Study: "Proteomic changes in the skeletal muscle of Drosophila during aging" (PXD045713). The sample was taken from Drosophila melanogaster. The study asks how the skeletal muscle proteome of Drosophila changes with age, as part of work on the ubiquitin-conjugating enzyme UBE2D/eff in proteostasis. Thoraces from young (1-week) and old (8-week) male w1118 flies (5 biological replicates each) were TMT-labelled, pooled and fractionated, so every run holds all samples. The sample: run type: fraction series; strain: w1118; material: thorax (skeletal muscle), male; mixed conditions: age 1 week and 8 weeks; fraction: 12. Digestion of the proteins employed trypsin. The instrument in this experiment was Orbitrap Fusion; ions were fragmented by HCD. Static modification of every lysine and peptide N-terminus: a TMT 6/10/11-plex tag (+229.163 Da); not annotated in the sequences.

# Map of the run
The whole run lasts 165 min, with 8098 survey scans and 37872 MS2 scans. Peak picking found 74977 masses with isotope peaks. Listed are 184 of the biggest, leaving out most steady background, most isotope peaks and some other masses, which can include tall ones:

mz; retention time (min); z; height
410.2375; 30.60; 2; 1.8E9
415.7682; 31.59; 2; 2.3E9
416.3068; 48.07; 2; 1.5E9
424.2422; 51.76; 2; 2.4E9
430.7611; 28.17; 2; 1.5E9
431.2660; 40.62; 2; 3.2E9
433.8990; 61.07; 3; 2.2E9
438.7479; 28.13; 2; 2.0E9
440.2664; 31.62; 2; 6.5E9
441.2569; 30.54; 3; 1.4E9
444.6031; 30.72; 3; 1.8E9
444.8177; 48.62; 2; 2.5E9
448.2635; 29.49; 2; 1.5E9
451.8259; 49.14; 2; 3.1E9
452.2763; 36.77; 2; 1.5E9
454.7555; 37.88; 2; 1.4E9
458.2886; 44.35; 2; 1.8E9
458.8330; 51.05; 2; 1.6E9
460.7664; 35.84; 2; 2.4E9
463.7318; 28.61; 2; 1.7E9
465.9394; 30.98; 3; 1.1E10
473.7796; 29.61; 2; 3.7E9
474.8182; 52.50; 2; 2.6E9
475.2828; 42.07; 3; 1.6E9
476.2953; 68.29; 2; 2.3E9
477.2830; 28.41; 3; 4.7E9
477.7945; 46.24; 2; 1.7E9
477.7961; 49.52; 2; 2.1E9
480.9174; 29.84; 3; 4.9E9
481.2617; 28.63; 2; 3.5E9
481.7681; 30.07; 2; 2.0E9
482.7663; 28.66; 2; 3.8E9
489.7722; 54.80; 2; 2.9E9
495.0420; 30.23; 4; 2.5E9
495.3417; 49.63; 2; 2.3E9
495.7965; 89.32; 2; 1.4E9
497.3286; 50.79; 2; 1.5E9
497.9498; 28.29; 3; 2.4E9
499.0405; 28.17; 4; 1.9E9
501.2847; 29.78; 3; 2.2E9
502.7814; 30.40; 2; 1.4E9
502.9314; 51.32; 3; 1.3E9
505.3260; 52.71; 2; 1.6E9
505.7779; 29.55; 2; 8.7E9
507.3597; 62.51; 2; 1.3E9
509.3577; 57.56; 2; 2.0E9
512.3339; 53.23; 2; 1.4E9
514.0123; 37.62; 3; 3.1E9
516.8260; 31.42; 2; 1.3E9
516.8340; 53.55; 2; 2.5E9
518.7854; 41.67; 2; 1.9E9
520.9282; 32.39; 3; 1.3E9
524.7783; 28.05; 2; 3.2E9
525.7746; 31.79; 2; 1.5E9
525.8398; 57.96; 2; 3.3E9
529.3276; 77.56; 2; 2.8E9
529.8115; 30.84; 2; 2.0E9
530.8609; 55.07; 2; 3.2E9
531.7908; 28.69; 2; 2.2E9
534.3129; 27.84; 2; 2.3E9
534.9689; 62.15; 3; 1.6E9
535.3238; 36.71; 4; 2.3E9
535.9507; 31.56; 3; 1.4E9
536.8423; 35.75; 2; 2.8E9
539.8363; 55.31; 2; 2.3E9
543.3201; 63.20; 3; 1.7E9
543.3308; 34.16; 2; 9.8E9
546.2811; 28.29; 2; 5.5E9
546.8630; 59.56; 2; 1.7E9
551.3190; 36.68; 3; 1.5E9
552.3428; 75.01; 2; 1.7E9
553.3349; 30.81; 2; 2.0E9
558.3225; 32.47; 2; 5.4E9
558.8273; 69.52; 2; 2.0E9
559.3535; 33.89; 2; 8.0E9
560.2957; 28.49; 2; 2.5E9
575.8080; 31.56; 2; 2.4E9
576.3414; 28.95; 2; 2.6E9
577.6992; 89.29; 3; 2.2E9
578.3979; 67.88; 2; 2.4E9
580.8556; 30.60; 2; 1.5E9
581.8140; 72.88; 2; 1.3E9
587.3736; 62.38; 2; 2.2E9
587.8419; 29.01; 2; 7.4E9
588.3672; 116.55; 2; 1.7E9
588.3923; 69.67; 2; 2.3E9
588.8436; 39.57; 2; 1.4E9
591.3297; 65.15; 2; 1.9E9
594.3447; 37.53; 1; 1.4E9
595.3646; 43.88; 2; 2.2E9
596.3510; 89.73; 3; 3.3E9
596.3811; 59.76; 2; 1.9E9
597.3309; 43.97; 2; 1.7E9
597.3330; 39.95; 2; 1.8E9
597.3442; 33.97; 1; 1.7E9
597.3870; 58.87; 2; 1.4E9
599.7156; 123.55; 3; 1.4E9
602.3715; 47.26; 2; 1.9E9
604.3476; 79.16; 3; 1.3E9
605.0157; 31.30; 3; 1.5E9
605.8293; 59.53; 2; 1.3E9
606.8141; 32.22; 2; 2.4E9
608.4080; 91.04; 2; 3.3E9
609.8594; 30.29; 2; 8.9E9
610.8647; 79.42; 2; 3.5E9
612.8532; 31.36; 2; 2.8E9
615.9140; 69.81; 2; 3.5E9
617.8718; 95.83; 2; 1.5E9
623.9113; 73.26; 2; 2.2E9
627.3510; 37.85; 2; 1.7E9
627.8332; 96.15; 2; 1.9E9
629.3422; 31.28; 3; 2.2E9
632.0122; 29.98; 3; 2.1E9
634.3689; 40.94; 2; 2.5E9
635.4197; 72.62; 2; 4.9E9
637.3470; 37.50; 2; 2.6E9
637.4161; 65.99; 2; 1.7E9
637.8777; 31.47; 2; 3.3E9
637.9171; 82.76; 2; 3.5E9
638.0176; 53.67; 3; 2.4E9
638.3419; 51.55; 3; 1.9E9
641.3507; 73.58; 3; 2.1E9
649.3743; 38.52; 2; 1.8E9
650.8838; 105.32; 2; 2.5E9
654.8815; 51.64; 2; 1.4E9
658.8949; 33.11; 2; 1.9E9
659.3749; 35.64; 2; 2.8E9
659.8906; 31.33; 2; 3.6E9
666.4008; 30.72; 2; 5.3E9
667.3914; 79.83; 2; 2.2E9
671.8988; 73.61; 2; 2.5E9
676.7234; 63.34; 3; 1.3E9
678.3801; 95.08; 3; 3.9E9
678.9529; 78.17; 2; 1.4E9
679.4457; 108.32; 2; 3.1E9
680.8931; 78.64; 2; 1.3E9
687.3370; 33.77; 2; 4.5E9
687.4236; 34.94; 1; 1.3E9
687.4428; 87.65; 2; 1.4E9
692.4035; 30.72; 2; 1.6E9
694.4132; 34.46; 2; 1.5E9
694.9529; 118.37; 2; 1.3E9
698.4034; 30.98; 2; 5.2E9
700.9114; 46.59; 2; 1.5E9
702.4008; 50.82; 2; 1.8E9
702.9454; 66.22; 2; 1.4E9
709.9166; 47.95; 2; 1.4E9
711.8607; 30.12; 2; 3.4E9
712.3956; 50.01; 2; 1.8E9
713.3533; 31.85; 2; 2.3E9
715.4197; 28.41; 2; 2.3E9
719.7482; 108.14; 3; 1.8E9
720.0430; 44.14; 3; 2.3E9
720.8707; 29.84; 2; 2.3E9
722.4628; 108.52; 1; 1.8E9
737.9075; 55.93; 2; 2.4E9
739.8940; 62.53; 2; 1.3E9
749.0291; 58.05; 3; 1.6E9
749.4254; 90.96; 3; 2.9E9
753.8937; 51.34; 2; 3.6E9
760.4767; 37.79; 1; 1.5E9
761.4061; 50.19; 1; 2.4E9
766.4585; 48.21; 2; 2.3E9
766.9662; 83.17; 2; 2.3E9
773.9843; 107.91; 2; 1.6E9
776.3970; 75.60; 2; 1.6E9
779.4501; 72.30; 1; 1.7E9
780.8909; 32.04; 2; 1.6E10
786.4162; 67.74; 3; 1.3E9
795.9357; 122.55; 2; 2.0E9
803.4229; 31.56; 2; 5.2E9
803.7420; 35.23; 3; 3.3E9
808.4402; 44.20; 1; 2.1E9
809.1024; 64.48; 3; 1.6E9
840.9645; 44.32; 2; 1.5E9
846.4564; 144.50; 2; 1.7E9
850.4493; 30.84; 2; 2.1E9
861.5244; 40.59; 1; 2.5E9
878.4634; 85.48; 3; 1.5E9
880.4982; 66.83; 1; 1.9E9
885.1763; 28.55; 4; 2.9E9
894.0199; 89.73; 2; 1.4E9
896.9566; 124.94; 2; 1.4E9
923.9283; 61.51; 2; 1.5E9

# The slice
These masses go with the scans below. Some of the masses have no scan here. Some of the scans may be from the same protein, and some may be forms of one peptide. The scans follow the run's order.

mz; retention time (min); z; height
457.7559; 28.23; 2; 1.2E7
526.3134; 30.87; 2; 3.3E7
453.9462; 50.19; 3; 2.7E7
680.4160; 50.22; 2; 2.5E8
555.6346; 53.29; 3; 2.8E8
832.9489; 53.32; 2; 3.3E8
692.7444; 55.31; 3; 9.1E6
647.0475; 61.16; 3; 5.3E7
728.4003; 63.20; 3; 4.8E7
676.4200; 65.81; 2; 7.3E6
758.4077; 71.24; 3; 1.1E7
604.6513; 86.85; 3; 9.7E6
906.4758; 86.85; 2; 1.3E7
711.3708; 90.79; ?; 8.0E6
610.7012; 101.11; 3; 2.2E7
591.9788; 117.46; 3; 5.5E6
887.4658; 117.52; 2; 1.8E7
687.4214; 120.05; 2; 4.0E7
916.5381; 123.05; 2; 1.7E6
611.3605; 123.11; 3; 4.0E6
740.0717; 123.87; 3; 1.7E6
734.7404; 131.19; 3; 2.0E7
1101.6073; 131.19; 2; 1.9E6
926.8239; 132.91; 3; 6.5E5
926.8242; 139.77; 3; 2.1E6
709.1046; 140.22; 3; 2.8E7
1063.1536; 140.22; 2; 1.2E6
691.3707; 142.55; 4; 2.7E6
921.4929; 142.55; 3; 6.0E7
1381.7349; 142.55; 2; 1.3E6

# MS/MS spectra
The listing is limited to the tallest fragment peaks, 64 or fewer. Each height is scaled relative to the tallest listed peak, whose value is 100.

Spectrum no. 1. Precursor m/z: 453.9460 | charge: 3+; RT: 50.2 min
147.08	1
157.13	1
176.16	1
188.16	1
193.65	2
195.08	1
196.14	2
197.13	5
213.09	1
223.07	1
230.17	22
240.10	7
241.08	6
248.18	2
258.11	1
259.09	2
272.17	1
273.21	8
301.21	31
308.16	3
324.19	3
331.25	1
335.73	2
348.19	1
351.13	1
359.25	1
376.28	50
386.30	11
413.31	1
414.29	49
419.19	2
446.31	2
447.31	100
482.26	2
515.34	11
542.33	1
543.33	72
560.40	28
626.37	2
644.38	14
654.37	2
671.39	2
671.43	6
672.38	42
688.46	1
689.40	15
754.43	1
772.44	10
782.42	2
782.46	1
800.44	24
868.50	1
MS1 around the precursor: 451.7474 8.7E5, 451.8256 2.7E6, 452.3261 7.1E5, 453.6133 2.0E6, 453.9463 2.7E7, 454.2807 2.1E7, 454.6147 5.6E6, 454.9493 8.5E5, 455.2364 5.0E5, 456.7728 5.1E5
Matched peaks: 376.28 y1; 447.31 y2; 560.40 y3; 688.46 y4; 301.21 b1; 414.29 b2; 543.33 b3; 672.38 b4; 800.44 b5; 359.25 y1-NH3; 671.43 y4-NH3; 654.37 b4-H2O; 782.42 b5-H2O; 273.21 a1; 386.30 a2; 515.34 a3; 644.38 a4; 772.44 a5; 240.10 int. EQ-H2O; 241.08 int. EE-H2O; 258.11 int. EQ; 259.09 int. EE; 230.17 tag ion
Candidate: AIEEQLAK
Certainty: 99%
Protein: Uncharacterized protein, isoform M (CG8154, M9PF57)

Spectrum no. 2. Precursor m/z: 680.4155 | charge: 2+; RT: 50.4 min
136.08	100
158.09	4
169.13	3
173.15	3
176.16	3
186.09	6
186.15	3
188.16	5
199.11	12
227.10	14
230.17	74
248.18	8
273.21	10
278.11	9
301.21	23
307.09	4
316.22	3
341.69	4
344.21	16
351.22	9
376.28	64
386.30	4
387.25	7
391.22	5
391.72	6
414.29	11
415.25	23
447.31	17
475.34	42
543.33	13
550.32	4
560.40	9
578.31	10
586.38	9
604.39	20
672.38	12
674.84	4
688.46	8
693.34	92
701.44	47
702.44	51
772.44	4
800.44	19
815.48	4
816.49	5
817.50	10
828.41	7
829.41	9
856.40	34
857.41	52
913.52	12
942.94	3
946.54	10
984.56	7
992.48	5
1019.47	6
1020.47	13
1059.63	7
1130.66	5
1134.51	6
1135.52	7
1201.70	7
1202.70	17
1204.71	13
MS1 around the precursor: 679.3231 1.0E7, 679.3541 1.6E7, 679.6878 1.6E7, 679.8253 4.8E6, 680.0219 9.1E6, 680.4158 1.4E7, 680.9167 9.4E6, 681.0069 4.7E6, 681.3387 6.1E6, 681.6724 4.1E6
Same neutral mass as scan 1, at another charge and at about the same time. The peaks in common include scan 1's b2, b3, b4, b5, y1, y2, y3 and y4.
Matched peaks: 376.28 y1; 447.31 y2; 560.40 y3; 688.46 y4; 817.50 y5; 946.54 y6; 1059.63 y7; 301.21 b1; 414.29 b2; 543.33 b3; 672.38 b4; 800.44 b5; 913.52 b6; 984.56 b7; 273.21 a1; 386.30 a2; 772.44 a5; 230.17 tag ion
Candidate: AIEEQLAK
Certainty: 99%
Protein: Uncharacterized protein, isoform M (CG8154, M9PF57)

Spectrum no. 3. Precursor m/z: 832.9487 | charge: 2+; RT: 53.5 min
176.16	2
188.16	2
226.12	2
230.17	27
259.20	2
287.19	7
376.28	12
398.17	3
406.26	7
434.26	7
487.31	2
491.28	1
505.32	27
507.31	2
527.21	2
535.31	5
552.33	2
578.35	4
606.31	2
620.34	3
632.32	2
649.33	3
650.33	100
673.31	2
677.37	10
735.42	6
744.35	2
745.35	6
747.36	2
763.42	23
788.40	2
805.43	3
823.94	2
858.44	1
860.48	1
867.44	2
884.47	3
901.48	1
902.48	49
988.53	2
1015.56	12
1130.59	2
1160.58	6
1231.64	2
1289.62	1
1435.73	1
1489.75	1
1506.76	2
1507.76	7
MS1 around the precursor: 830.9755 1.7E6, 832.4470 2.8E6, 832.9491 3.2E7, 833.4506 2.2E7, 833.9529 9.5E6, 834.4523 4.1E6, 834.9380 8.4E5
Matched peaks: 376.28 y1; 505.32 y2; 620.34 y3; 677.37 y4; 805.43 y5; 902.48 y6; 1015.56 y7; 1130.59 y8; 1231.64 y9; 287.19 b1; 434.26 b2; 535.31 b3; 650.33 b4; 763.42 b5; 860.48 b6; 988.53 b7; 1160.58 b9; 1289.62 b10; 487.31 y2-H2O; 788.40 y5-NH3; 884.47 y6-H2O; 632.32 b4-H2O; 259.20 a1; 406.26 a2; 507.31 a3; 735.42 a5; 823.94 parent-H2O^2; 226.12 int. PQ; 398.17 int. PQGD; 527.21 int. PQGDE; 230.17 tag ion
Candidate: GFTDIPQGDEK
Certainty: 99%
Protein: Cathepsin L1 (CtsL1, Q95029)

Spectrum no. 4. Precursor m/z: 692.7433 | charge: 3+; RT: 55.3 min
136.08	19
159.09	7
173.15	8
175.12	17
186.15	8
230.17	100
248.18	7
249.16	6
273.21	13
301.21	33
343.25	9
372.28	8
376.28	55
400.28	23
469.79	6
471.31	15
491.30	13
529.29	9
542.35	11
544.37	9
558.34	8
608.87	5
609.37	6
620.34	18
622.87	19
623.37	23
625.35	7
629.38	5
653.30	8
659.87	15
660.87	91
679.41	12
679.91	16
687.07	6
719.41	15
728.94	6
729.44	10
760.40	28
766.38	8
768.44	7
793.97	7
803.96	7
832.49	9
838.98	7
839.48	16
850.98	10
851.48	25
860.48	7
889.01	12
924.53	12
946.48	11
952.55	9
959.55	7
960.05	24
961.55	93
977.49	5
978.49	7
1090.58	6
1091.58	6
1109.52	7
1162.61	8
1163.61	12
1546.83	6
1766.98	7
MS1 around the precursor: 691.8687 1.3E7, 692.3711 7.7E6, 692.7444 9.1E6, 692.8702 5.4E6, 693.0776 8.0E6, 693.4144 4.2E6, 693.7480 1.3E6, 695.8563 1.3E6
Matched peaks: 376.28 y1; 491.30 y2; 620.34 y3; 719.41 y4; 832.49 y5; 1090.58 y7; 838.98 y11^2; 301.21 b1; 400.28 b2; 471.31 b3; 542.35 b4; 629.38 b5; 558.34 b7^2; 622.87 b8^2; 679.41 b9^2; 728.94 b10^2; 850.98 b12^2; 273.21 a1; 372.28 a2; 230.17 tag ion; 623.37 b8^2+i; 679.91 b9^2+i; 729.44 b10^2+i; 1091.58 y7+i
Candidate: AVAASKEELVEDK
Certainty: 99%
Protein: Uncharacterized protein, isoform M (CG8154, M9PF57)

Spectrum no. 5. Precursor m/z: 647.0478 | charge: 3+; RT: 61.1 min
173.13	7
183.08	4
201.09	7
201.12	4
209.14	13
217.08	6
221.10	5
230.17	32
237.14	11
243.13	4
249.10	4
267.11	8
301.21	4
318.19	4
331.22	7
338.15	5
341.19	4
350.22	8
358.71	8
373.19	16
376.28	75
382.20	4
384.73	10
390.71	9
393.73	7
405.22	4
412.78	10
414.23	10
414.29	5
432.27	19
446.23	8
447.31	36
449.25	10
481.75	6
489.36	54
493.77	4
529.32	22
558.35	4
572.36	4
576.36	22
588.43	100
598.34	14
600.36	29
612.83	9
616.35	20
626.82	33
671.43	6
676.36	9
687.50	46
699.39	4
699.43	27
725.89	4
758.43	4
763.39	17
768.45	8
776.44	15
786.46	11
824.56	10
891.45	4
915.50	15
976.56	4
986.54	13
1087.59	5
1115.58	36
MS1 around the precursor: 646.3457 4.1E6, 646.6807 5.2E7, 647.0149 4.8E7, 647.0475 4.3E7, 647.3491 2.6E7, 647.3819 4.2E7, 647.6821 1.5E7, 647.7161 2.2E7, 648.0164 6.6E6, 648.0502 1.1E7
Matched peaks: 376.28 y1; 489.36 y2; 588.43 y3; 687.50 y4; 824.56 y5; 412.78 y5^2; 331.22 b1; 432.27 b2; 529.32 b3; 600.36 b4; 699.43 b5; 786.46 b6; 915.50 b7; 986.54 b8; 1115.58 b9; 626.82 b10^2; 676.36 b11^2; 725.89 b12^2; 768.45 b6-H2O; 572.36 a4; 671.43 a5; 1087.59 a9; 183.08 int. EA-H2O; 201.09 int. EA; 209.14 int. HV-CO; 217.08 int. SE; 237.14 int. HV; 249.10 int. EH-H2O; 267.11 int. EH; 338.15 int. AEH; 230.17 tag ion
Candidate: TTPAVSEAEHVVIK
Certainty: 99%
Protein: Uncharacterized protein, isoform M (CG8154, M9PF57)
Further peaks fit a co-eluting peptide: ALDSM(ox)QASLEAEAK [z=3] - 414.29 b2; 447.31 y2; 576.36 y3; 616.35 b4; 763.39 b5; 776.44 y5; 891.45 b6; 976.56 y7

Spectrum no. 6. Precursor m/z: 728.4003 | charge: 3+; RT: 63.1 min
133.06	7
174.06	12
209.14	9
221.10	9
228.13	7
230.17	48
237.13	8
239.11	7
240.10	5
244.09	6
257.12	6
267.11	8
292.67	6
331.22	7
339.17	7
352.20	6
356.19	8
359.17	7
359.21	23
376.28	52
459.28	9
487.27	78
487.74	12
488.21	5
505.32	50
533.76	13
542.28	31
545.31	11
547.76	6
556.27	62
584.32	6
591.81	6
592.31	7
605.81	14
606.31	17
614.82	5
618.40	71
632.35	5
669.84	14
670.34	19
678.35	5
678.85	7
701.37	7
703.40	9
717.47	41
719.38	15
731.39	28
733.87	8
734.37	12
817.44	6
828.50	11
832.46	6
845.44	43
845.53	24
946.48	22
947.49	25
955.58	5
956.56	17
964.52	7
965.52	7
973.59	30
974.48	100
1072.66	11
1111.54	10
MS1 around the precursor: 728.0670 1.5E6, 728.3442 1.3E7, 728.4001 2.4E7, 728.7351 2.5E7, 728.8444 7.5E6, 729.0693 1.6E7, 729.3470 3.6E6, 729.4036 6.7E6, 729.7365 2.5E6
Matched peaks: 376.28 y1; 505.32 y2; 618.40 y3; 717.47 y4; 845.53 y5; 973.59 y6; 1072.66 y7; 359.21 b1; 487.27 b2; 584.32 b3; 731.39 b4; 845.44 b5; 974.48 b6; 1111.54 b7; 556.27 b7^2; 605.81 b8^2; 669.84 b9^2; 733.87 b10^2; 828.50 y5-NH3; 955.58 y6-H2O; 956.56 y6-NH3; 547.76 b7-NH3^2; 331.22 a1; 459.28 a2; 703.40 a4; 817.44 a5; 946.48 a6; 209.14 int. HV-CO; 228.13 int. VQ; 237.13 int. HV; 239.11 int. EH-CO; 244.09 int. NE; 257.12 int. QQ; 267.11 int. EH; 356.19 int. VQQ; 359.17 int. PFN; 488.21 int. PFNE; 230.17 tag ion; 606.31 b8^2+i; 670.34 b9^2+i; 734.37 b10^2+i; 947.49 a6+i
Candidate: EQPFNEHVQQVLEK
Certainty: 99%
Protein: N(Alpha)-acetyltransferase 15/16, isoform A (Naa15-16, Q9VWI2)

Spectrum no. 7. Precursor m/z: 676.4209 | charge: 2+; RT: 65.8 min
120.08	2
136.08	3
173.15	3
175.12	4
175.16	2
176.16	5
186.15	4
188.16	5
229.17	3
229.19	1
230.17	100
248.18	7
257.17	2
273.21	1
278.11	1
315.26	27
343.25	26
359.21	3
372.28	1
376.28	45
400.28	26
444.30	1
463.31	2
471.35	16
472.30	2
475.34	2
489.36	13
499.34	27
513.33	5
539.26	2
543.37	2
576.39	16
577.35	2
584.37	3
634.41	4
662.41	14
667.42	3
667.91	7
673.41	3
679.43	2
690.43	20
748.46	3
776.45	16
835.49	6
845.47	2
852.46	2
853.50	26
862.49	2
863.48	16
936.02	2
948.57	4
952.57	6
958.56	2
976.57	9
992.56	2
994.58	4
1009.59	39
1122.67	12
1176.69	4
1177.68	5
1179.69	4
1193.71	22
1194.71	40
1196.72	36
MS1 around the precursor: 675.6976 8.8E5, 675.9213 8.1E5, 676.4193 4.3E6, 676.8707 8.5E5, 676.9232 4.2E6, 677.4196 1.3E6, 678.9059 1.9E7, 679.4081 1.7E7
Matched peaks: 376.28 y1; 489.36 y2; 576.39 y3; 690.43 y4; 853.50 y5; 952.57 y6; 1009.59 y7; 343.25 b1; 400.28 b2; 499.34 b3; 662.41 b4; 776.45 b5; 863.48 b6; 976.57 b7; 673.41 y4-NH3; 835.49 y5-H2O; 992.56 y7-NH3; 845.47 b6-H2O; 958.56 b7-H2O; 315.26 a1; 372.28 a2; 471.35 a3; 634.41 a4; 748.46 a5; 948.57 a7; 667.42 parent-H2O^2; 667.91 parent-NH3^2; 278.11 int. YN; 136.08 immonium Y; 230.17 tag ion
Candidate: IGVYNSLK
Certainty: 99%
Protein: Integrator complex subunit 3 (IntS3, Q7PLS8)

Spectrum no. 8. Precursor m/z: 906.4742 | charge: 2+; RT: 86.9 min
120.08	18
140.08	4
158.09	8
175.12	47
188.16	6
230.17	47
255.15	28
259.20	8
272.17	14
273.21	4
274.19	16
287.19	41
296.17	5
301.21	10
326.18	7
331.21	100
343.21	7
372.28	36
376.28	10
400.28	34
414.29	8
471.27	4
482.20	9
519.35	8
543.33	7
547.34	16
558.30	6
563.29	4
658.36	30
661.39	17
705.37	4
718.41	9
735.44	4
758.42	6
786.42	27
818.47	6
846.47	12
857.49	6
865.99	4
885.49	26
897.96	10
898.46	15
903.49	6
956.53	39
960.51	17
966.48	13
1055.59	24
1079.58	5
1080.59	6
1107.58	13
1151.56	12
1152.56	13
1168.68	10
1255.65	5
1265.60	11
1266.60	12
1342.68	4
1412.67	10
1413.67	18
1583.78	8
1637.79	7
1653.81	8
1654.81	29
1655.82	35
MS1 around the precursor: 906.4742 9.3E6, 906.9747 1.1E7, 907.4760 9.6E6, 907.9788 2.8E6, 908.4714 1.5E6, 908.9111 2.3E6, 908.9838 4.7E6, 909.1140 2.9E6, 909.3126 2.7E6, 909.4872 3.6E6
Matched peaks: 175.12 y1; 272.17 y2; 343.21 y3; 471.27 y4; 558.30 y5; 705.37 y6; 966.48 y9; 1151.56 y11; 1265.60 y12; 1412.67 y13; 287.19 b1; 400.28 b2; 547.34 b3; 661.39 b4; 718.41 b5; 846.47 b6; 903.49 b7; 960.51 b8; 1107.58 b9; 158.09 y1-NH3; 255.15 y2-NH3; 326.18 y3-NH3; 259.20 a1; 372.28 a2; 519.35 a3; 818.47 a6; 1079.58 a9; 897.96 parent-NH3^2; 120.08 immonium F; 230.17 tag ion; 898.46 parent-NH3^2+i; 1080.59 a9+i; 1152.56 y11+i; 1266.60 y12+i
Candidate: GIFNGQGGFFSQAPR
Certainty: 99%
Protein: Multiplexin transcript 11 (dmp, B2YGF8)

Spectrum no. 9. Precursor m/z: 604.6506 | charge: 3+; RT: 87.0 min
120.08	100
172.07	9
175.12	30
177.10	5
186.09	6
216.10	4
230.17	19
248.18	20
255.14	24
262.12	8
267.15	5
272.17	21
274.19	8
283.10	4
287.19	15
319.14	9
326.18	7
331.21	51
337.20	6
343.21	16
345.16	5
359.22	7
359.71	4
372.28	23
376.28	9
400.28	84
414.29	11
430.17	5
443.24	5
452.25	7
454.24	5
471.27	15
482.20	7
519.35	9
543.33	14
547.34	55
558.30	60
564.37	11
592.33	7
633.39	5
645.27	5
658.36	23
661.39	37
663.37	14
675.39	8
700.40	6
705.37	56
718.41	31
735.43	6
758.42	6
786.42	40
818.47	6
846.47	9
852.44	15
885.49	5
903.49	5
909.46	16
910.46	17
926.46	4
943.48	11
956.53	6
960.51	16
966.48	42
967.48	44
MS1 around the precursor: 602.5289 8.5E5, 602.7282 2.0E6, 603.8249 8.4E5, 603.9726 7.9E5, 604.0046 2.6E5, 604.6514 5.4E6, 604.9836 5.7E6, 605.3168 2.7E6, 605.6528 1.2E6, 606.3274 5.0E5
The same neutral mass as scan 8, at another charge and at about the same time. The peaks in common include scan 8's b8, y1, y2, y3, y4, y5, y6 and y9.
Matched peaks: 175.12 y1; 272.17 y2; 343.21 y3; 471.27 y4; 558.30 y5; 705.37 y6; 852.44 y7; 909.46 y8; 966.48 y9; 287.19 b1; 400.28 b2; 547.34 b3; 661.39 b4; 718.41 b5; 846.47 b6; 903.49 b7; 960.51 b8; 255.14 y2-NH3; 326.18 y3-NH3; 454.24 y4-NH3; 700.40 b5-H2O; 943.48 b8-NH3; 372.28 a2; 519.35 a3; 633.39 a4; 818.47 a6; 172.07 int. NG; 186.09 int. GQ; 216.10 int. SQ; 262.12 int. FN; 319.14 int. FNG; 120.08 immonium F; 230.17 tag ion; 910.46 y8+i; 967.48 y9+i
Candidate: GIFNGQGGFFSQAPR
Certainty: 99%
Protein: Multiplexin transcript 11 (dmp, B2YGF8)

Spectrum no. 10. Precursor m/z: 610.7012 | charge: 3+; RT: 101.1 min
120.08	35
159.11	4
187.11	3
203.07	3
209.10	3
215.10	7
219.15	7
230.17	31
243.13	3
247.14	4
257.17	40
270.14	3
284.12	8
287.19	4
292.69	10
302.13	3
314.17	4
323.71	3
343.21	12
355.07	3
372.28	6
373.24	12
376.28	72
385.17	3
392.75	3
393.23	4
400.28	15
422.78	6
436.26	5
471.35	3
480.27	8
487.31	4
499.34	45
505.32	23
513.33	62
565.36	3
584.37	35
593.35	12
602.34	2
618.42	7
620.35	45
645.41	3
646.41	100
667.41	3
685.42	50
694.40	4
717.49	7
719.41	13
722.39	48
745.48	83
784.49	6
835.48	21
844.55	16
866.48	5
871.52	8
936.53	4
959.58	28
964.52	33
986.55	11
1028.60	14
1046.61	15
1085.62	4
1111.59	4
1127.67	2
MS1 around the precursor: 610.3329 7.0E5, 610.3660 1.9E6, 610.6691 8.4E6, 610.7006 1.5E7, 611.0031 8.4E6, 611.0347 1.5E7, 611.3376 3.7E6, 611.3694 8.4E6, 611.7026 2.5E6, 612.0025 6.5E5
Matched peaks: 376.28 y1; 513.33 y2; 257.17 y2^2; 584.37 y3; 292.69 y3^2; 685.42 y4; 343.21 y4^2; 784.49 y5; 392.75 y5^2; 871.52 y6; 436.26 y6^2; 986.55 y7; 1085.62 y8; 287.19 b1; 400.28 b2; 499.34 b3; 646.41 b4; 745.48 b5; 844.55 b6; 959.58 b7; 1046.61 b8; 667.41 y4-H2O; 1028.60 b8-H2O; 1127.67 b9-H2O; 372.28 a2; 471.35 a3; 618.42 a4; 717.49 a5; 159.11 int. SV-CO; 187.11 int. SV; 203.07 int. DS; 209.10 int. AH; 215.10 int. VD; 219.15 int. VF-CO; 247.14 int. VF; 284.12 int. VDS-H2O; 302.13 int. VDS; 314.17 int. VVD; 120.08 immonium F; 230.17 tag ion
Candidate: GIVFVVDSVTAHK
Certainty: 99%
Protein: Signal recognition particle receptor subunit beta (Q6IDG2)

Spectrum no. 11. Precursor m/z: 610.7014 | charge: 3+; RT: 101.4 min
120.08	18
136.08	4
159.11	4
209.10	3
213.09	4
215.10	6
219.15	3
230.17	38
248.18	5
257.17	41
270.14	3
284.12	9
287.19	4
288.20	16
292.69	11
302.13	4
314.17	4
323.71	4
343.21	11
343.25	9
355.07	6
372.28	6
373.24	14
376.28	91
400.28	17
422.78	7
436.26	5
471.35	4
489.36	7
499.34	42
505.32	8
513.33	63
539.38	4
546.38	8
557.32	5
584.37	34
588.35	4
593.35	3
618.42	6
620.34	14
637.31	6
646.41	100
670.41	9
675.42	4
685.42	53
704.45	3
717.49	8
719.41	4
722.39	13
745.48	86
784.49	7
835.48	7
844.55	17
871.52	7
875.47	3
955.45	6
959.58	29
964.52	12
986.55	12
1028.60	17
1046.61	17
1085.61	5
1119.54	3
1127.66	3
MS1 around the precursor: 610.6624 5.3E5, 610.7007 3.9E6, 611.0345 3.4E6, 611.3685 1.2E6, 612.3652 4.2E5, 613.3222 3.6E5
The same precursor as scan 10 and at about the same time. Recurring here: that scan's y3^2, y4, y4^2, y5, y6, y6^2, y7 and y8.
Matched peaks: 376.28 y1; 513.33 y2; 257.17 y2^2; 584.37 y3; 292.69 y3^2; 685.42 y4; 343.21 y4^2; 784.49 y5; 871.52 y6; 436.26 y6^2; 986.55 y7; 1085.61 y8; 287.19 b1; 400.28 b2; 499.34 b3; 646.41 b4; 745.48 b5; 844.55 b6; 959.58 b7; 1046.61 b8; 1028.60 b8-H2O; 1127.66 b9-H2O; 372.28 a2; 471.35 a3; 618.42 a4; 717.49 a5; 209.10 int. AH; 215.10 int. VD; 284.12 int. VDS-H2O; 302.13 int. VDS; 314.17 int. VVD; 120.08 immonium F; 230.17 tag ion
Candidate: GIVFVVDSVTAHK
Certainty: 99%
Protein: Signal recognition particle receptor subunit beta (Q6IDG2)

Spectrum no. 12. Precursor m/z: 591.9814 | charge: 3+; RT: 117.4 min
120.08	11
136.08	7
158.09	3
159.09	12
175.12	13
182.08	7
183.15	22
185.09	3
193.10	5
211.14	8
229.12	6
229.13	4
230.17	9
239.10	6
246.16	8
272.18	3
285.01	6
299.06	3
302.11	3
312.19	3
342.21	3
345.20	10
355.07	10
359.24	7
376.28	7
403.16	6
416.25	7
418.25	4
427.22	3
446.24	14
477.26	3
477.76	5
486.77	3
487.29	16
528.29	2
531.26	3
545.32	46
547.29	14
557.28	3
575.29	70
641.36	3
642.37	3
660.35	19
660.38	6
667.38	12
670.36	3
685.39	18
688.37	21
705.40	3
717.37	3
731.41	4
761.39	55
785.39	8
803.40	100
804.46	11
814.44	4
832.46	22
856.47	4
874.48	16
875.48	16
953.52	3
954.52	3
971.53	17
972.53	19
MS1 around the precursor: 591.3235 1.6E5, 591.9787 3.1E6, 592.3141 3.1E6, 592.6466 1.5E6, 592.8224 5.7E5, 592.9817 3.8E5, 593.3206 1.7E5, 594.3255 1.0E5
Matched peaks: 175.12 y1; 246.16 y2; 359.24 y3; 545.32 y4; 660.35 y5; 761.39 y6; 874.48 y7; 971.53 y8; 345.20 b1; 446.24 b2; 575.29 b3; 688.37 b4; 803.40 b5; 158.09 y1-NH3; 229.13 y2-NH3; 342.21 y3-NH3; 528.29 y4-NH3; 856.47 y7-H2O; 953.52 y8-H2O; 477.26 y8-H2O^2; 557.28 b3-H2O; 670.36 b4-H2O; 785.39 b5-H2O; 418.25 a2; 547.29 a3; 660.38 a4; 183.15 int. PL-CO; 211.14 int. PL; 229.12 int. LD; 302.11 int. DW; 312.19 int. PLT; 403.16 int. TDW; 427.22 int. DPLT; 159.09 immonium W; 230.17 tag ion; 875.48 y7+i; 954.52 y8-H2O+i; 972.53 y8+i
Candidate: DTELDPLTDWLAR
Certainty: 99%
Protein: Signal recognition particle receptor subunit beta (Q6IDG2)

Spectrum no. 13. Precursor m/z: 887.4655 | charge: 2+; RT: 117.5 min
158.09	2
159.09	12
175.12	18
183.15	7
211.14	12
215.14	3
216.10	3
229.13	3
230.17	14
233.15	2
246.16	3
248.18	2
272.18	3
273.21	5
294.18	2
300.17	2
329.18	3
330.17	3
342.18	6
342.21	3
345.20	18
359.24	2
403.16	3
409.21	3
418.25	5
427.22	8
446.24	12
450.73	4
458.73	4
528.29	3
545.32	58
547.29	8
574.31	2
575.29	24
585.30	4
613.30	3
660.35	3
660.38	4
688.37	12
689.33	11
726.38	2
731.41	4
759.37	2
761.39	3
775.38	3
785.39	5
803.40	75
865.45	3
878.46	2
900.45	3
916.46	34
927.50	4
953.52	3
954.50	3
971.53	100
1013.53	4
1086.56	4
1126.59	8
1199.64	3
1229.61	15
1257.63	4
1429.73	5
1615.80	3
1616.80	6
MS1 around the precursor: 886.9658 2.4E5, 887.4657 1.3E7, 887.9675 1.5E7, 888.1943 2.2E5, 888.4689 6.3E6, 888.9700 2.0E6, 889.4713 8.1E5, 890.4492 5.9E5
Same neutral mass as scan 12, in a different charge state and at about the same time. Shared peaks include scan 12's b5, y1, y2, y3, y4, y5, y6 and y8.
Matched peaks: 175.12 y1; 246.16 y2; 359.24 y3; 545.32 y4; 660.35 y5; 761.39 y6; 971.53 y8; 1086.56 y9; 1199.64 y10; 1429.73 y12; 345.20 b1; 446.24 b2; 575.29 b3; 688.37 b4; 803.40 b5; 900.45 b6; 1013.53 b7; 1229.61 b9; 158.09 y1-NH3; 229.13 y2-NH3; 342.21 y3-NH3; 528.29 y4-NH3; 953.52 y8-H2O; 954.50 y8-NH3; 785.39 b5-H2O; 418.25 a2; 547.29 a3; 660.38 a4; 878.46 parent-H2O^2; 183.15 int. PL-CO; 211.14 int. PL; 215.14 int. LT; 272.18 int. WL-CO; 300.17 int. WL; 330.17 int. LTD; 403.16 int. TDW; 427.22 int. DPLT; 613.30 int. PLTDW; 726.38 int. PLTDWL; 159.09 immonium W; 230.17 tag ion
Candidate: DTELDPLTDWLAR
Certainty: 99%
Protein: Signal recognition particle receptor subunit beta (Q6IDG2)

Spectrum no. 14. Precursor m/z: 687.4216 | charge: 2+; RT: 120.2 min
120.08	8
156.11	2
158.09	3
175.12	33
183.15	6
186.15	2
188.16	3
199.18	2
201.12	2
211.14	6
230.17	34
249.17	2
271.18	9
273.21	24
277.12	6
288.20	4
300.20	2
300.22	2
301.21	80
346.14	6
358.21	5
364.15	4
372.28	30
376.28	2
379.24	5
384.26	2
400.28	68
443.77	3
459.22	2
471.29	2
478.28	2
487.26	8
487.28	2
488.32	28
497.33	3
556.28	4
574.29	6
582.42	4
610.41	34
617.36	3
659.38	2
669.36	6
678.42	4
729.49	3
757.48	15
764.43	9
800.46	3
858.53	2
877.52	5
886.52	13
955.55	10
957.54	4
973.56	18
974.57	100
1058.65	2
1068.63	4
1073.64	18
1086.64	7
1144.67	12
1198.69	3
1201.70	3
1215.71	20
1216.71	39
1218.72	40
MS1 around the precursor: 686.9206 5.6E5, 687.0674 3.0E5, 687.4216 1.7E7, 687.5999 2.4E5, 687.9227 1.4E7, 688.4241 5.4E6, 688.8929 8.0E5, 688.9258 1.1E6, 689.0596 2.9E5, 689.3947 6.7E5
Matched peaks: 175.12 y1; 288.20 y2; 488.32 y4; 617.36 y5; 764.43 y6; 877.52 y7; 974.57 y8; 1073.64 y9; 301.21 b1; 400.28 b2; 497.33 b3; 610.41 b4; 757.48 b5; 886.52 b6; 973.56 b7; 1086.64 b8; 158.09 y1-NH3; 271.18 y2-NH3; 384.26 y3-NH3; 471.29 y4-NH3; 957.54 y8-NH3; 955.55 b7-H2O; 1068.63 b8-H2O; 273.21 a1; 372.28 a2; 582.42 a4; 729.49 a5; 858.53 a6; 1058.65 a8; 678.42 parent-H2O^2; 183.15 int. PI-CO; 201.12 int. SL; 211.14 int. PI; 277.12 int. FE; 346.14 int. FES-H2O; 358.21 int. PIF; 364.15 int. FES; 487.26 int. PIFE; 574.29 int. PIFES; 120.08 immonium F; 230.17 tag ion
Candidate: AVPIFESLIR
Certainty: 99%
Protein: N(Alpha)-acetyltransferase 15/16, isoform A (Naa15-16, Q9VWI2)

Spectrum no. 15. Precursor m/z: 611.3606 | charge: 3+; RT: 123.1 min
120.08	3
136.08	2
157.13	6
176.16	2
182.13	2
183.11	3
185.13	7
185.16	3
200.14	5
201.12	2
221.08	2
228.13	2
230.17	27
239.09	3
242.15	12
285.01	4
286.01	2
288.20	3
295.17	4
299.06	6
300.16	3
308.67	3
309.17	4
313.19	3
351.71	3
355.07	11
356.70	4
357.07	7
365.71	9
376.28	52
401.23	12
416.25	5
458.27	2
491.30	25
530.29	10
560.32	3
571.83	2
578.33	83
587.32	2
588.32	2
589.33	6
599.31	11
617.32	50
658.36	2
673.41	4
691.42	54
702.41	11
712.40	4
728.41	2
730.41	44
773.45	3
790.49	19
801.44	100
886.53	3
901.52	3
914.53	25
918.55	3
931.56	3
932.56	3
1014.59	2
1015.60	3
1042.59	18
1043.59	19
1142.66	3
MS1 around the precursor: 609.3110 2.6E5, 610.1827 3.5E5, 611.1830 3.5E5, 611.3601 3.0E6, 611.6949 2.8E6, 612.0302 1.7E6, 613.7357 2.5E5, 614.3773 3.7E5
Matched peaks: 376.28 y1; 491.30 y2; 578.33 y3; 691.42 y4; 790.49 y5; 918.55 y6; 416.25 b1; 530.29 b2; 617.32 b3; 730.41 b4; 801.44 b5; 914.53 b6; 1042.59 b7; 560.32 y3-H2O; 673.41 y4-H2O; 901.52 y6-NH3; 1014.59 y7-NH3; 599.31 b3-H2O; 712.40 b4-H2O; 589.33 a3; 702.41 a4; 773.45 a5; 886.53 a6; 157.13 int. IA-CO; 183.11 int. SI-H2O; 185.13 int. IA; 200.14 int. QV-CO; 201.12 int. SI; 228.13 int. QV; 242.15 int. LQ; 313.19 int. ALQ; 230.17 tag ion; 1015.60 y7-NH3+i; 1043.59 b7+i
Candidate: WNSIALQVLSDK
Certainty: 99%
Protein: Multiplexin transcript 11 (dmp, B2YGF8)

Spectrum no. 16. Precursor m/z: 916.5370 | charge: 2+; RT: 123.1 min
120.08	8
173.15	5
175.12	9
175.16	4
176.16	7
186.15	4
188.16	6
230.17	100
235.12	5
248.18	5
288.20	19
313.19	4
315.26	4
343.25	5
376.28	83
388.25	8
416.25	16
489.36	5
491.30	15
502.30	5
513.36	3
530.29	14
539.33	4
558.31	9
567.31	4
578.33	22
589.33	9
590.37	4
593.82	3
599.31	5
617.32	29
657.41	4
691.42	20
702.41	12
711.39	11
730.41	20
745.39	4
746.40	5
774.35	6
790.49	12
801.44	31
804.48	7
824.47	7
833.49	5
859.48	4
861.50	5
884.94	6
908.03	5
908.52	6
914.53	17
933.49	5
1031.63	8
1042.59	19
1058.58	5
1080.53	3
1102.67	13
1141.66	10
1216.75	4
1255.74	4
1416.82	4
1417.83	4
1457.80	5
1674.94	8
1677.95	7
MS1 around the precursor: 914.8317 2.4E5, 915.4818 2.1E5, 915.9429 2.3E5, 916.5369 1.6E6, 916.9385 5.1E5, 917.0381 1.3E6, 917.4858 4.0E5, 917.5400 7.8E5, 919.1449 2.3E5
Same neutral mass as scan 15, at another charge and at about the same time. Shared peaks include that scan's b5, b6, b7, y1, y2, y3, y4 and y5.
Matched peaks: 376.28 y1; 491.30 y2; 578.33 y3; 691.42 y4; 790.49 y5; 1031.63 y7; 1102.67 y8; 1416.82 y11; 416.25 b1; 530.29 b2; 617.32 b3; 730.41 b4; 801.44 b5; 914.53 b6; 1042.59 b7; 1141.66 b8; 599.31 b3-H2O; 388.25 a1; 502.30 a2; 589.33 a3; 702.41 a4; 908.03 parent-NH3^2; 313.19 int. ALQ; 230.17 tag ion; 908.52 parent-NH3^2+i; 1417.83 y11+i
Candidate: WNSIALQVLSDK
Certainty: 99%
Protein: Multiplexin transcript 11 (dmp, B2YGF8)
Further peaks fit a co-eluting peptide: AVLSGFGGQSAVALINTTGSVVDK [z=3] - 513.36 b3; 590.37 y3; 657.41 b5; 804.48 b6; 833.49 y6; 861.50 b7

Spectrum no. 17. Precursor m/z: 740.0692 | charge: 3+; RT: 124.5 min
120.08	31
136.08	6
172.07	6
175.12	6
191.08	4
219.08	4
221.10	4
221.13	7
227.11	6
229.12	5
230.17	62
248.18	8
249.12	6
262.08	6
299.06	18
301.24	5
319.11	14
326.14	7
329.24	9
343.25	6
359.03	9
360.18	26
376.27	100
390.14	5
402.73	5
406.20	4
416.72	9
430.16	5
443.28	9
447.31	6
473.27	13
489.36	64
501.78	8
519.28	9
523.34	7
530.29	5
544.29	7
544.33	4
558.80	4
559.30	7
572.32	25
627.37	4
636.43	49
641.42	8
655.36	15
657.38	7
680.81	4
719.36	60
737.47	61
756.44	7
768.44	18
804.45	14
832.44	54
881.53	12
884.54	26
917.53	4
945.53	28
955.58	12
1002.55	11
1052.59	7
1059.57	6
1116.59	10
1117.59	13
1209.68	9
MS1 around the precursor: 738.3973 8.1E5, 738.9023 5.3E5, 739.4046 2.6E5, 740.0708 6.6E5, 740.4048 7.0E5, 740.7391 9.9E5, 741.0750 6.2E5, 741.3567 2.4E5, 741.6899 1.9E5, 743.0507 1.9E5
Matched peaks: 376.27 y1; 489.36 y2; 636.43 y3; 737.47 y4; 884.54 y5; 955.58 y6; 329.24 b1; 443.28 b2; 572.32 b3; 719.36 b4; 832.44 b5; 945.53 b6; 1002.55 b7; 1059.57 b8; 1116.59 b9; 1209.68 y10-CH4SO; 655.36 b4-CH4SO; 768.44 b5-CH4SO; 881.53 b6-CH4SO; 1052.59 b9-CH4SO; 301.24 a1; 544.33 a3; 804.45 a5; 917.53 a6; 172.07 int. GGG; 191.08 int. M(ox)A-CO; 219.08 int. M(ox)A; 221.13 int. FT-CO; 249.12 int. FT; 262.08 int. GGM(ox); 319.11 int. GGGM(ox); 120.08 immonium F; 230.17 tag ion; 1117.59 b9+i
Candidate: VNEM(ox)IIGGGM(ox)AFTFLK
Certainty: 99%
Protein: Phosphoglycerate kinase (Pgk, Q01604)

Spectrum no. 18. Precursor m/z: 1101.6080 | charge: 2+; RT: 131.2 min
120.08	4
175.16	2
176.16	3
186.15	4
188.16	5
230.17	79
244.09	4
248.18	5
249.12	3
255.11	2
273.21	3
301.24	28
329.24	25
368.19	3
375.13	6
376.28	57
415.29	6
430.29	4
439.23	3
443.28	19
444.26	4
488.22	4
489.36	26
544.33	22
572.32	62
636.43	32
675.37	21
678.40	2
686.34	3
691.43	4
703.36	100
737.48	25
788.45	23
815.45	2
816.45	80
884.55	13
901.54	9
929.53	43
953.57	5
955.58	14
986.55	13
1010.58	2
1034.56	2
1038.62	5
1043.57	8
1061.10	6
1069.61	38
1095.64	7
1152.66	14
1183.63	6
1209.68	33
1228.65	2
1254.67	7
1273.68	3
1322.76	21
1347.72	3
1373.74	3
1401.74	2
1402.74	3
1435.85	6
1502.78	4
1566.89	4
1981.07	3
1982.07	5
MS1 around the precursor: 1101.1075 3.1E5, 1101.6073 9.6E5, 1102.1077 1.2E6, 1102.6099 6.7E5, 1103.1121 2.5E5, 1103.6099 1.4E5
Relative to scan 17, this peptide measures about 15.98 Da lighter. Shared peaks include that scan's b2, b3, y1, y2, y3, y4, y5 and y6. Shifted by that mass: that scan's b4 to 703.36, b5 to 816.45, b6 to 929.53, b7 to 986.55, b8 to 1043.57.
Matched peaks: 376.28 y1; 489.36 y2; 636.43 y3; 737.48 y4; 884.55 y5; 955.58 y6; 1273.68 y10; 329.24 b1; 443.28 b2; 572.32 b3; 703.36 b4; 816.45 b5; 929.53 b6; 986.55 b7; 1043.57 b8; 1038.62 y7-CH4SO; 1095.64 y8-CH4SO; 1152.66 y9-CH4SO; 1209.68 y10-CH4SO; 1322.76 y11-CH4SO; 1435.85 y12-CH4SO; 1566.89 y13-CH4SO; 686.34 b4-NH3; 1183.63 b10-CH4SO; 1254.67 b11-CH4SO; 1401.74 b12-CH4SO; 1502.78 b13-CH4SO; 301.24 a1; 415.29 a2; 544.33 a3; 675.37 a4; 788.45 a5; 901.54 a6; 1069.61 parent-CH4SO^2; 244.09 int. NE; 249.12 int. FT; 375.13 int. NEM; 488.22 int. NEMI; 120.08 immonium F; 230.17 tag ion
Candidate: VNEMIIGGGM(ox)AFTFLK
Certainty: 99%
Protein: Phosphoglycerate kinase (Pgk, Q01604)

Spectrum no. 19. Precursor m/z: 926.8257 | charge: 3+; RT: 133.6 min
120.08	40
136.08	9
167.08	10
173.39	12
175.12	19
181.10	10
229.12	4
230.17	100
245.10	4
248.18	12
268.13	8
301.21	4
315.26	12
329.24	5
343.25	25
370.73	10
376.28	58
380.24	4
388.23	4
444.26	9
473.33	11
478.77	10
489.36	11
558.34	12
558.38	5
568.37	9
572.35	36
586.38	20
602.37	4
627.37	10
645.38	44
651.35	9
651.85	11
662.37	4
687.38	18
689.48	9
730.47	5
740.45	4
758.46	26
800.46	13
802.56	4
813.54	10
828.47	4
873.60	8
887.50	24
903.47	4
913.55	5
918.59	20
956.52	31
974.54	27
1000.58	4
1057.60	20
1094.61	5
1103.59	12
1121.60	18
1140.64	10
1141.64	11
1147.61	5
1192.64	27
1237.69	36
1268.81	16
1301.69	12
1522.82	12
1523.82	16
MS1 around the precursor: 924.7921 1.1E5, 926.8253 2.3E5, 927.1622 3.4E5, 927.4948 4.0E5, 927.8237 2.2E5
Matched peaks: 175.12 y1; 388.23 y3; 572.35 y5; 687.38 y6; 800.46 y7; 913.55 y8; 1000.58 y9; 1057.60 y10; 1301.69 y12; 651.35 y12^2; 343.25 b1; 558.34 b3; 645.38 b4; 758.46 b5; 887.50 b6; 974.54 b7; 1121.60 b8; 1192.64 b9; 1140.64 y11-CH4SO; 1237.69 y12-CH4SO; 1522.82 y15-CH4SO; 627.37 b4-H2O; 740.45 b5-H2O; 956.52 b7-H2O; 1103.59 b8-H2O; 315.26 a1; 730.47 a5; 229.12 int. LD; 245.10 int. PM(ox); 120.08 immonium F; 230.17 tag ion; 651.85 y12^2+i; 1141.64 y11-CH4SO+i; 1523.82 y15-CH4SO+i
Candidate: LTNSIESFAPSTPM(ox)GSLLDALNVR
Certainty: 99%
Protein: PRA1 family protein (Jwa, Q9VJ59)

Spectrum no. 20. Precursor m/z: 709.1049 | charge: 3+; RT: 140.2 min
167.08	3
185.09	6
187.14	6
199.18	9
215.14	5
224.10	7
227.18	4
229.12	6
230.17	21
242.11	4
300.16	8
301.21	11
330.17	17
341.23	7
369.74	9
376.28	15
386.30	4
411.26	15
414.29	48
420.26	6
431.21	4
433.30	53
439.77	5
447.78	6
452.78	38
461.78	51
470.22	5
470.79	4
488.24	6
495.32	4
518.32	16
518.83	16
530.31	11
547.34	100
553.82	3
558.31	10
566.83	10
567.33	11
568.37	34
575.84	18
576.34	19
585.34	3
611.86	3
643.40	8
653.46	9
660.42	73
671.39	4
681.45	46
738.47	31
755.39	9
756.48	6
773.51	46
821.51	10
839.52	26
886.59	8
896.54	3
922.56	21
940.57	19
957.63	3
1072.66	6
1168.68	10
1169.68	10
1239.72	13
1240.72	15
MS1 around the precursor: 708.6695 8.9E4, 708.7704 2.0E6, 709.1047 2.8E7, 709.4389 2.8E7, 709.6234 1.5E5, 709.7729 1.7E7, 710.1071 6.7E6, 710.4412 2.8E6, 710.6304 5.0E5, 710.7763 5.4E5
Matched peaks: 376.28 y1; 433.30 y2; 547.34 y3; 660.42 y4; 773.51 y5; 886.59 y6; 957.63 y7; 1072.66 y8; 301.21 b1; 414.29 b2; 568.37 b4; 681.45 b5; 738.47 b6; 839.52 b7; 940.57 b8; 1168.68 b10; 1239.72 b11; 530.31 y3-NH3; 643.40 y4-NH3; 756.48 y5-NH3; 821.51 b7-H2O; 922.56 b8-H2O; 386.30 a2; 653.46 a5; 187.14 int. TI-CO; 199.18 int. IL-CO; 215.14 int. TI; 227.18 int. IL; 229.12 int. ID; 300.16 int. IDA; 330.17 int. TID; 431.21 int. TTID; 230.17 tag ion; 1169.68 b10+i; 1240.72 b11+i
Candidate: ALPGLGTTIDAILINGK
Certainty: 99%
Protein: Eukaryotic translation initiation factor 5B (eIF5B, Q9NJH7)

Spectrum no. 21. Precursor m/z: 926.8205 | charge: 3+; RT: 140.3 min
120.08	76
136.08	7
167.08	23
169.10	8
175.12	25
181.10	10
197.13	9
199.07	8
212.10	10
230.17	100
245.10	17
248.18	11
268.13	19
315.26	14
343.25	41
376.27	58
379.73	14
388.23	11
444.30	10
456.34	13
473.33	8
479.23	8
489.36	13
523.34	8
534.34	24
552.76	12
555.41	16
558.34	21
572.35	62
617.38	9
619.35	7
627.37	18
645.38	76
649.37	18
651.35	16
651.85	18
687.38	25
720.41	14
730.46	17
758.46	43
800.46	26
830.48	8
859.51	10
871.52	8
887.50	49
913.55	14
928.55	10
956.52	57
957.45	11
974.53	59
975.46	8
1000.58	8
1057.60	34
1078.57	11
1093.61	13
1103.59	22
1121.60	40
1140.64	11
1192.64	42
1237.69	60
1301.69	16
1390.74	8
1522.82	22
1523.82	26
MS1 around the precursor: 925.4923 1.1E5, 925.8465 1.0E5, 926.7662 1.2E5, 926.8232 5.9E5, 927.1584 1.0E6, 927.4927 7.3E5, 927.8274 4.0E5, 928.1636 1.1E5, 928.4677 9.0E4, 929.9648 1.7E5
The same precursor as scan 19, but 7 min later. The peaks in common include that scan's y5, y6, y7, y8, y9, y10, y12 and y12^2.
Matched peaks: 175.12 y1; 388.23 y3; 572.35 y5; 687.38 y6; 800.46 y7; 913.55 y8; 1000.58 y9; 1057.60 y10; 1301.69 y12; 651.35 y12^2; 343.25 b1; 444.30 b2; 558.34 b3; 645.38 b4; 758.46 b5; 887.50 b6; 974.53 b7; 1121.60 b8; 1192.64 b9; 1140.64 y11-CH4SO; 1237.69 y12-CH4SO; 619.35 y12-CH4SO^2; 1522.82 y15-CH4SO; 627.37 b4-H2O; 956.52 b7-H2O; 1103.59 b8-H2O; 315.26 a1; 617.38 a4; 730.46 a5; 859.51 a6; 1093.61 a8; 169.10 int. AP; 245.10 int. PM(ox); 120.08 immonium F; 230.17 tag ion; 651.85 y12^2+i; 1523.82 y15-CH4SO+i
Candidate: LTNSIESFAPSTPM(ox)GSLLDALNVR
Certainty: 99%
Protein: PRA1 family protein (Jwa, Q9VJ59)

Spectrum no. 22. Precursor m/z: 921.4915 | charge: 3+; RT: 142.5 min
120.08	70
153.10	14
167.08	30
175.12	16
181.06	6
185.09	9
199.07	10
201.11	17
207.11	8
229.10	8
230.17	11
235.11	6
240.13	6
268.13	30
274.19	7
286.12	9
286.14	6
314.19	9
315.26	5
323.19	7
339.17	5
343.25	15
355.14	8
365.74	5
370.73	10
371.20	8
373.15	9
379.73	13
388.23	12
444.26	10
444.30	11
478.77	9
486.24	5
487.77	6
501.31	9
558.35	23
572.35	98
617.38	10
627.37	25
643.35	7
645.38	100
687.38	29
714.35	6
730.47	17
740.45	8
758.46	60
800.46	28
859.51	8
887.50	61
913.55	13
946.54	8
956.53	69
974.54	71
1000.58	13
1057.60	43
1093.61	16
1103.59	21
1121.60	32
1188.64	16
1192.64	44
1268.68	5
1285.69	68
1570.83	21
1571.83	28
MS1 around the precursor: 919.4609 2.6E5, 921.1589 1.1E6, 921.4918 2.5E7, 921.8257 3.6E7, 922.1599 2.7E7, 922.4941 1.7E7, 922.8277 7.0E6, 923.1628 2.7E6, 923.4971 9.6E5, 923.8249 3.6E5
Compared with scan 21, the neutral mass is about 15.99 Da lighter. The peaks in common include that scan's y1, y3, y5, y6, y7, y8, y9 and y10. Shifted by that mass, divided by the ion's charge: scan 21's y12 to 1285.69, y12^2 to 643.35.
Matched peaks: 175.12 y1; 274.19 y2; 388.23 y3; 501.31 y4; 572.35 y5; 687.38 y6; 800.46 y7; 913.55 y8; 1000.58 y9; 1057.60 y10; 1188.64 y11; 1285.69 y12; 643.35 y12^2; 1570.83 y15; 343.25 b1; 444.30 b2; 558.35 b3; 645.38 b4; 758.46 b5; 887.50 b6; 974.54 b7; 1121.60 b8; 1192.64 b9; 371.20 y3-NH3; 627.37 b4-H2O; 740.45 b5-H2O; 956.53 b7-H2O; 1103.59 b8-H2O; 315.26 a1; 617.38 a4; 730.47 a5; 859.51 a6; 946.54 a7; 1093.61 a8; 167.08 int. PS-H2O; 185.09 int. PS; 201.11 int. PM-CO; 207.11 int. SF-CO; 229.10 int. PM; 235.11 int. SF; 268.13 int. PST-H2O; 286.12 int. PMG; 286.14 int. PST; 373.15 int. PMGS; 486.24 int. PMGSL; 120.08 immonium F; 230.17 tag ion; 1571.83 y15+i
Candidate: LTNSIESFAPSTPMGSLLDALNVR
Certainty: 99%
Protein: PRA1 family protein (Jwa, Q9VJ59)

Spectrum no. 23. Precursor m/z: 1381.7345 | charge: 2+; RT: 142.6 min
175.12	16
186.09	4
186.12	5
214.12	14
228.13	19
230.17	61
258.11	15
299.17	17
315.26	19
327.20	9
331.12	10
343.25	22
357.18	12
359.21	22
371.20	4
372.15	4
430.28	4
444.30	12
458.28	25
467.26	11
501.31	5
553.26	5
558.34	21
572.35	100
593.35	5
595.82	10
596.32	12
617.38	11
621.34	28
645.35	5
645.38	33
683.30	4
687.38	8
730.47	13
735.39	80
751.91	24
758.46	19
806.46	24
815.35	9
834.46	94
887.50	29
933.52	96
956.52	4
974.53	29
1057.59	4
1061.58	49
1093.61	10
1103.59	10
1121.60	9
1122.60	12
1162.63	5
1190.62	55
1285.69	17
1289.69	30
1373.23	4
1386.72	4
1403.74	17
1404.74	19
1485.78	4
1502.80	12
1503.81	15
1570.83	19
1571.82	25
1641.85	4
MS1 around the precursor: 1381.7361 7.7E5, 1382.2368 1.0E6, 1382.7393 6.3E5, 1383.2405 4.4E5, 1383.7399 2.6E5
Same neutral mass as scan 22, in a different charge state and at about the same time. Recurring here: that scan's b8, y1, y4, y5, y6, y10, y12 and y15.
Matched peaks: 175.12 y1; 501.31 y4; 572.35 y5; 687.38 y6; 1057.59 y10; 1285.69 y12; 1570.83 y15; 1641.85 y16; 343.25 b1; 444.30 b2; 558.34 b3; 645.38 b4; 758.46 b5; 887.50 b6; 974.53 b7; 1121.60 b8; 1289.69 b10; 371.20 y3-NH3; 956.52 b7-H2O; 1103.59 b8-H2O; 315.26 a1; 617.38 a4; 730.47 a5; 1093.61 a8; 1373.23 parent-NH3^2; 299.17 int. ALN; 327.20 int. LNV; 357.18 int. APST; 230.17 tag ion; 1122.60 b8+i; 1571.82 y15+i
Candidate: LTNSIESFAPSTPMGSLLDALNVR
Certainty: 99%
Protein: PRA1 family protein (Jwa, Q9VJ59)

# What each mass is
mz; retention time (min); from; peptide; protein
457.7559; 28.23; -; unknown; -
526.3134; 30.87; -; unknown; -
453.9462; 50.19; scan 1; AIEEQLAK; Uncharacterized protein, isoform M (M9PF57)
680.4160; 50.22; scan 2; AIEEQLAK; Uncharacterized protein, isoform M (M9PF57)
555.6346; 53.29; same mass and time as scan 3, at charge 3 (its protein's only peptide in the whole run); GFTDIPQGDEK; CtsL1 (rests on one peptide)
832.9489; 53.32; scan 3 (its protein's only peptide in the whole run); GFTDIPQGDEK; CtsL1 (rests on one peptide)
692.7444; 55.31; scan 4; AVAASKEELVEDK; Uncharacterized protein, isoform M (M9PF57)
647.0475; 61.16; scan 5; TTPAVSEAEHVVIK; Uncharacterized protein, isoform M (M9PF57)
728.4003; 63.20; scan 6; EQPFNEHVQQVLEK; Naa15-16
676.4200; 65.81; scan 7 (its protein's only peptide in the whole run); IGVYNSLK; IntS3 (rests on one peptide)
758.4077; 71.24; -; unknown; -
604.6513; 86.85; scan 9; GIFNGQGGFFSQAPR; dmp
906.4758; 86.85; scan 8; GIFNGQGGFFSQAPR; dmp
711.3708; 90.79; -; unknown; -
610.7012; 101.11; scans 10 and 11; GIVFVVDSVTAHK; Signal recognition particle receptor subunit beta (Q6IDG2)
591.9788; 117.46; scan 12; DTELDPLTDWLAR; Signal recognition particle receptor subunit beta (Q6IDG2)
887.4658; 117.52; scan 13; DTELDPLTDWLAR; Signal recognition particle receptor subunit beta (Q6IDG2)
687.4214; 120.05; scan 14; AVPIFESLIR; Naa15-16
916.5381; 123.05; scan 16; WNSIALQVLSDK; dmp
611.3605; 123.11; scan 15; WNSIALQVLSDK; dmp
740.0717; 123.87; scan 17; VNEM(ox)IIGGGM(ox)AFTFLK; Pgk
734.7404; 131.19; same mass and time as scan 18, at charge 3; VNEMIIGGGM(ox)AFTFLK; Pgk
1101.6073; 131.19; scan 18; VNEMIIGGGM(ox)AFTFLK; Pgk
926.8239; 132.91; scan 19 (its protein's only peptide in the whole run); LTNSIESFAPSTPM(ox)GSLLDALNVR; Jwa (rests on one peptide)
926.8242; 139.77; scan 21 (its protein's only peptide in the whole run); LTNSIESFAPSTPM(ox)GSLLDALNVR; Jwa (rests on one peptide)
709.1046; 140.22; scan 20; ALPGLGTTIDAILINGK; eIF5B
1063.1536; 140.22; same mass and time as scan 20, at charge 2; ALPGLGTTIDAILINGK; eIF5B
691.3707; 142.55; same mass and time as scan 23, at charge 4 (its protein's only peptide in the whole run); LTNSIESFAPSTPMGSLLDALNVR; Jwa (rests on one peptide)
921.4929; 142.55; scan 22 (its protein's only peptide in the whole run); LTNSIESFAPSTPMGSLLDALNVR; Jwa (rests on one peptide)
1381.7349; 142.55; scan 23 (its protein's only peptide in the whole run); LTNSIESFAPSTPMGSLLDALNVR; Jwa (rests on one peptide)

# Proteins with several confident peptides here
- Scans 1, 2, 4 and 5: 3 peptides of Uncharacterized protein, isoform M (CG8154, M9PF57). These scans cover residues 691-704, 755-762 and 794-806 of its 1385 residues.
- Scans 6 and 14: 2 peptides of N(Alpha)-acetyltransferase 15/16, isoform A (Naa15-16, Q9VWI2). These scans cover residues 243-252 and 730-743 of its 890 residues.
- Scans 8, 9, 15 and 16: 2 peptides of Multiplexin transcript 11 (dmp, B2YGF8). These scans cover residues 124-135 and 842-856 of its 967 residues.
- Scans 10, 11, 12 and 13: 2 peptides of Signal recognition particle receptor subunit beta (Q6IDG2). These scans cover residues 143-155 and 254-266 of its 268 residues.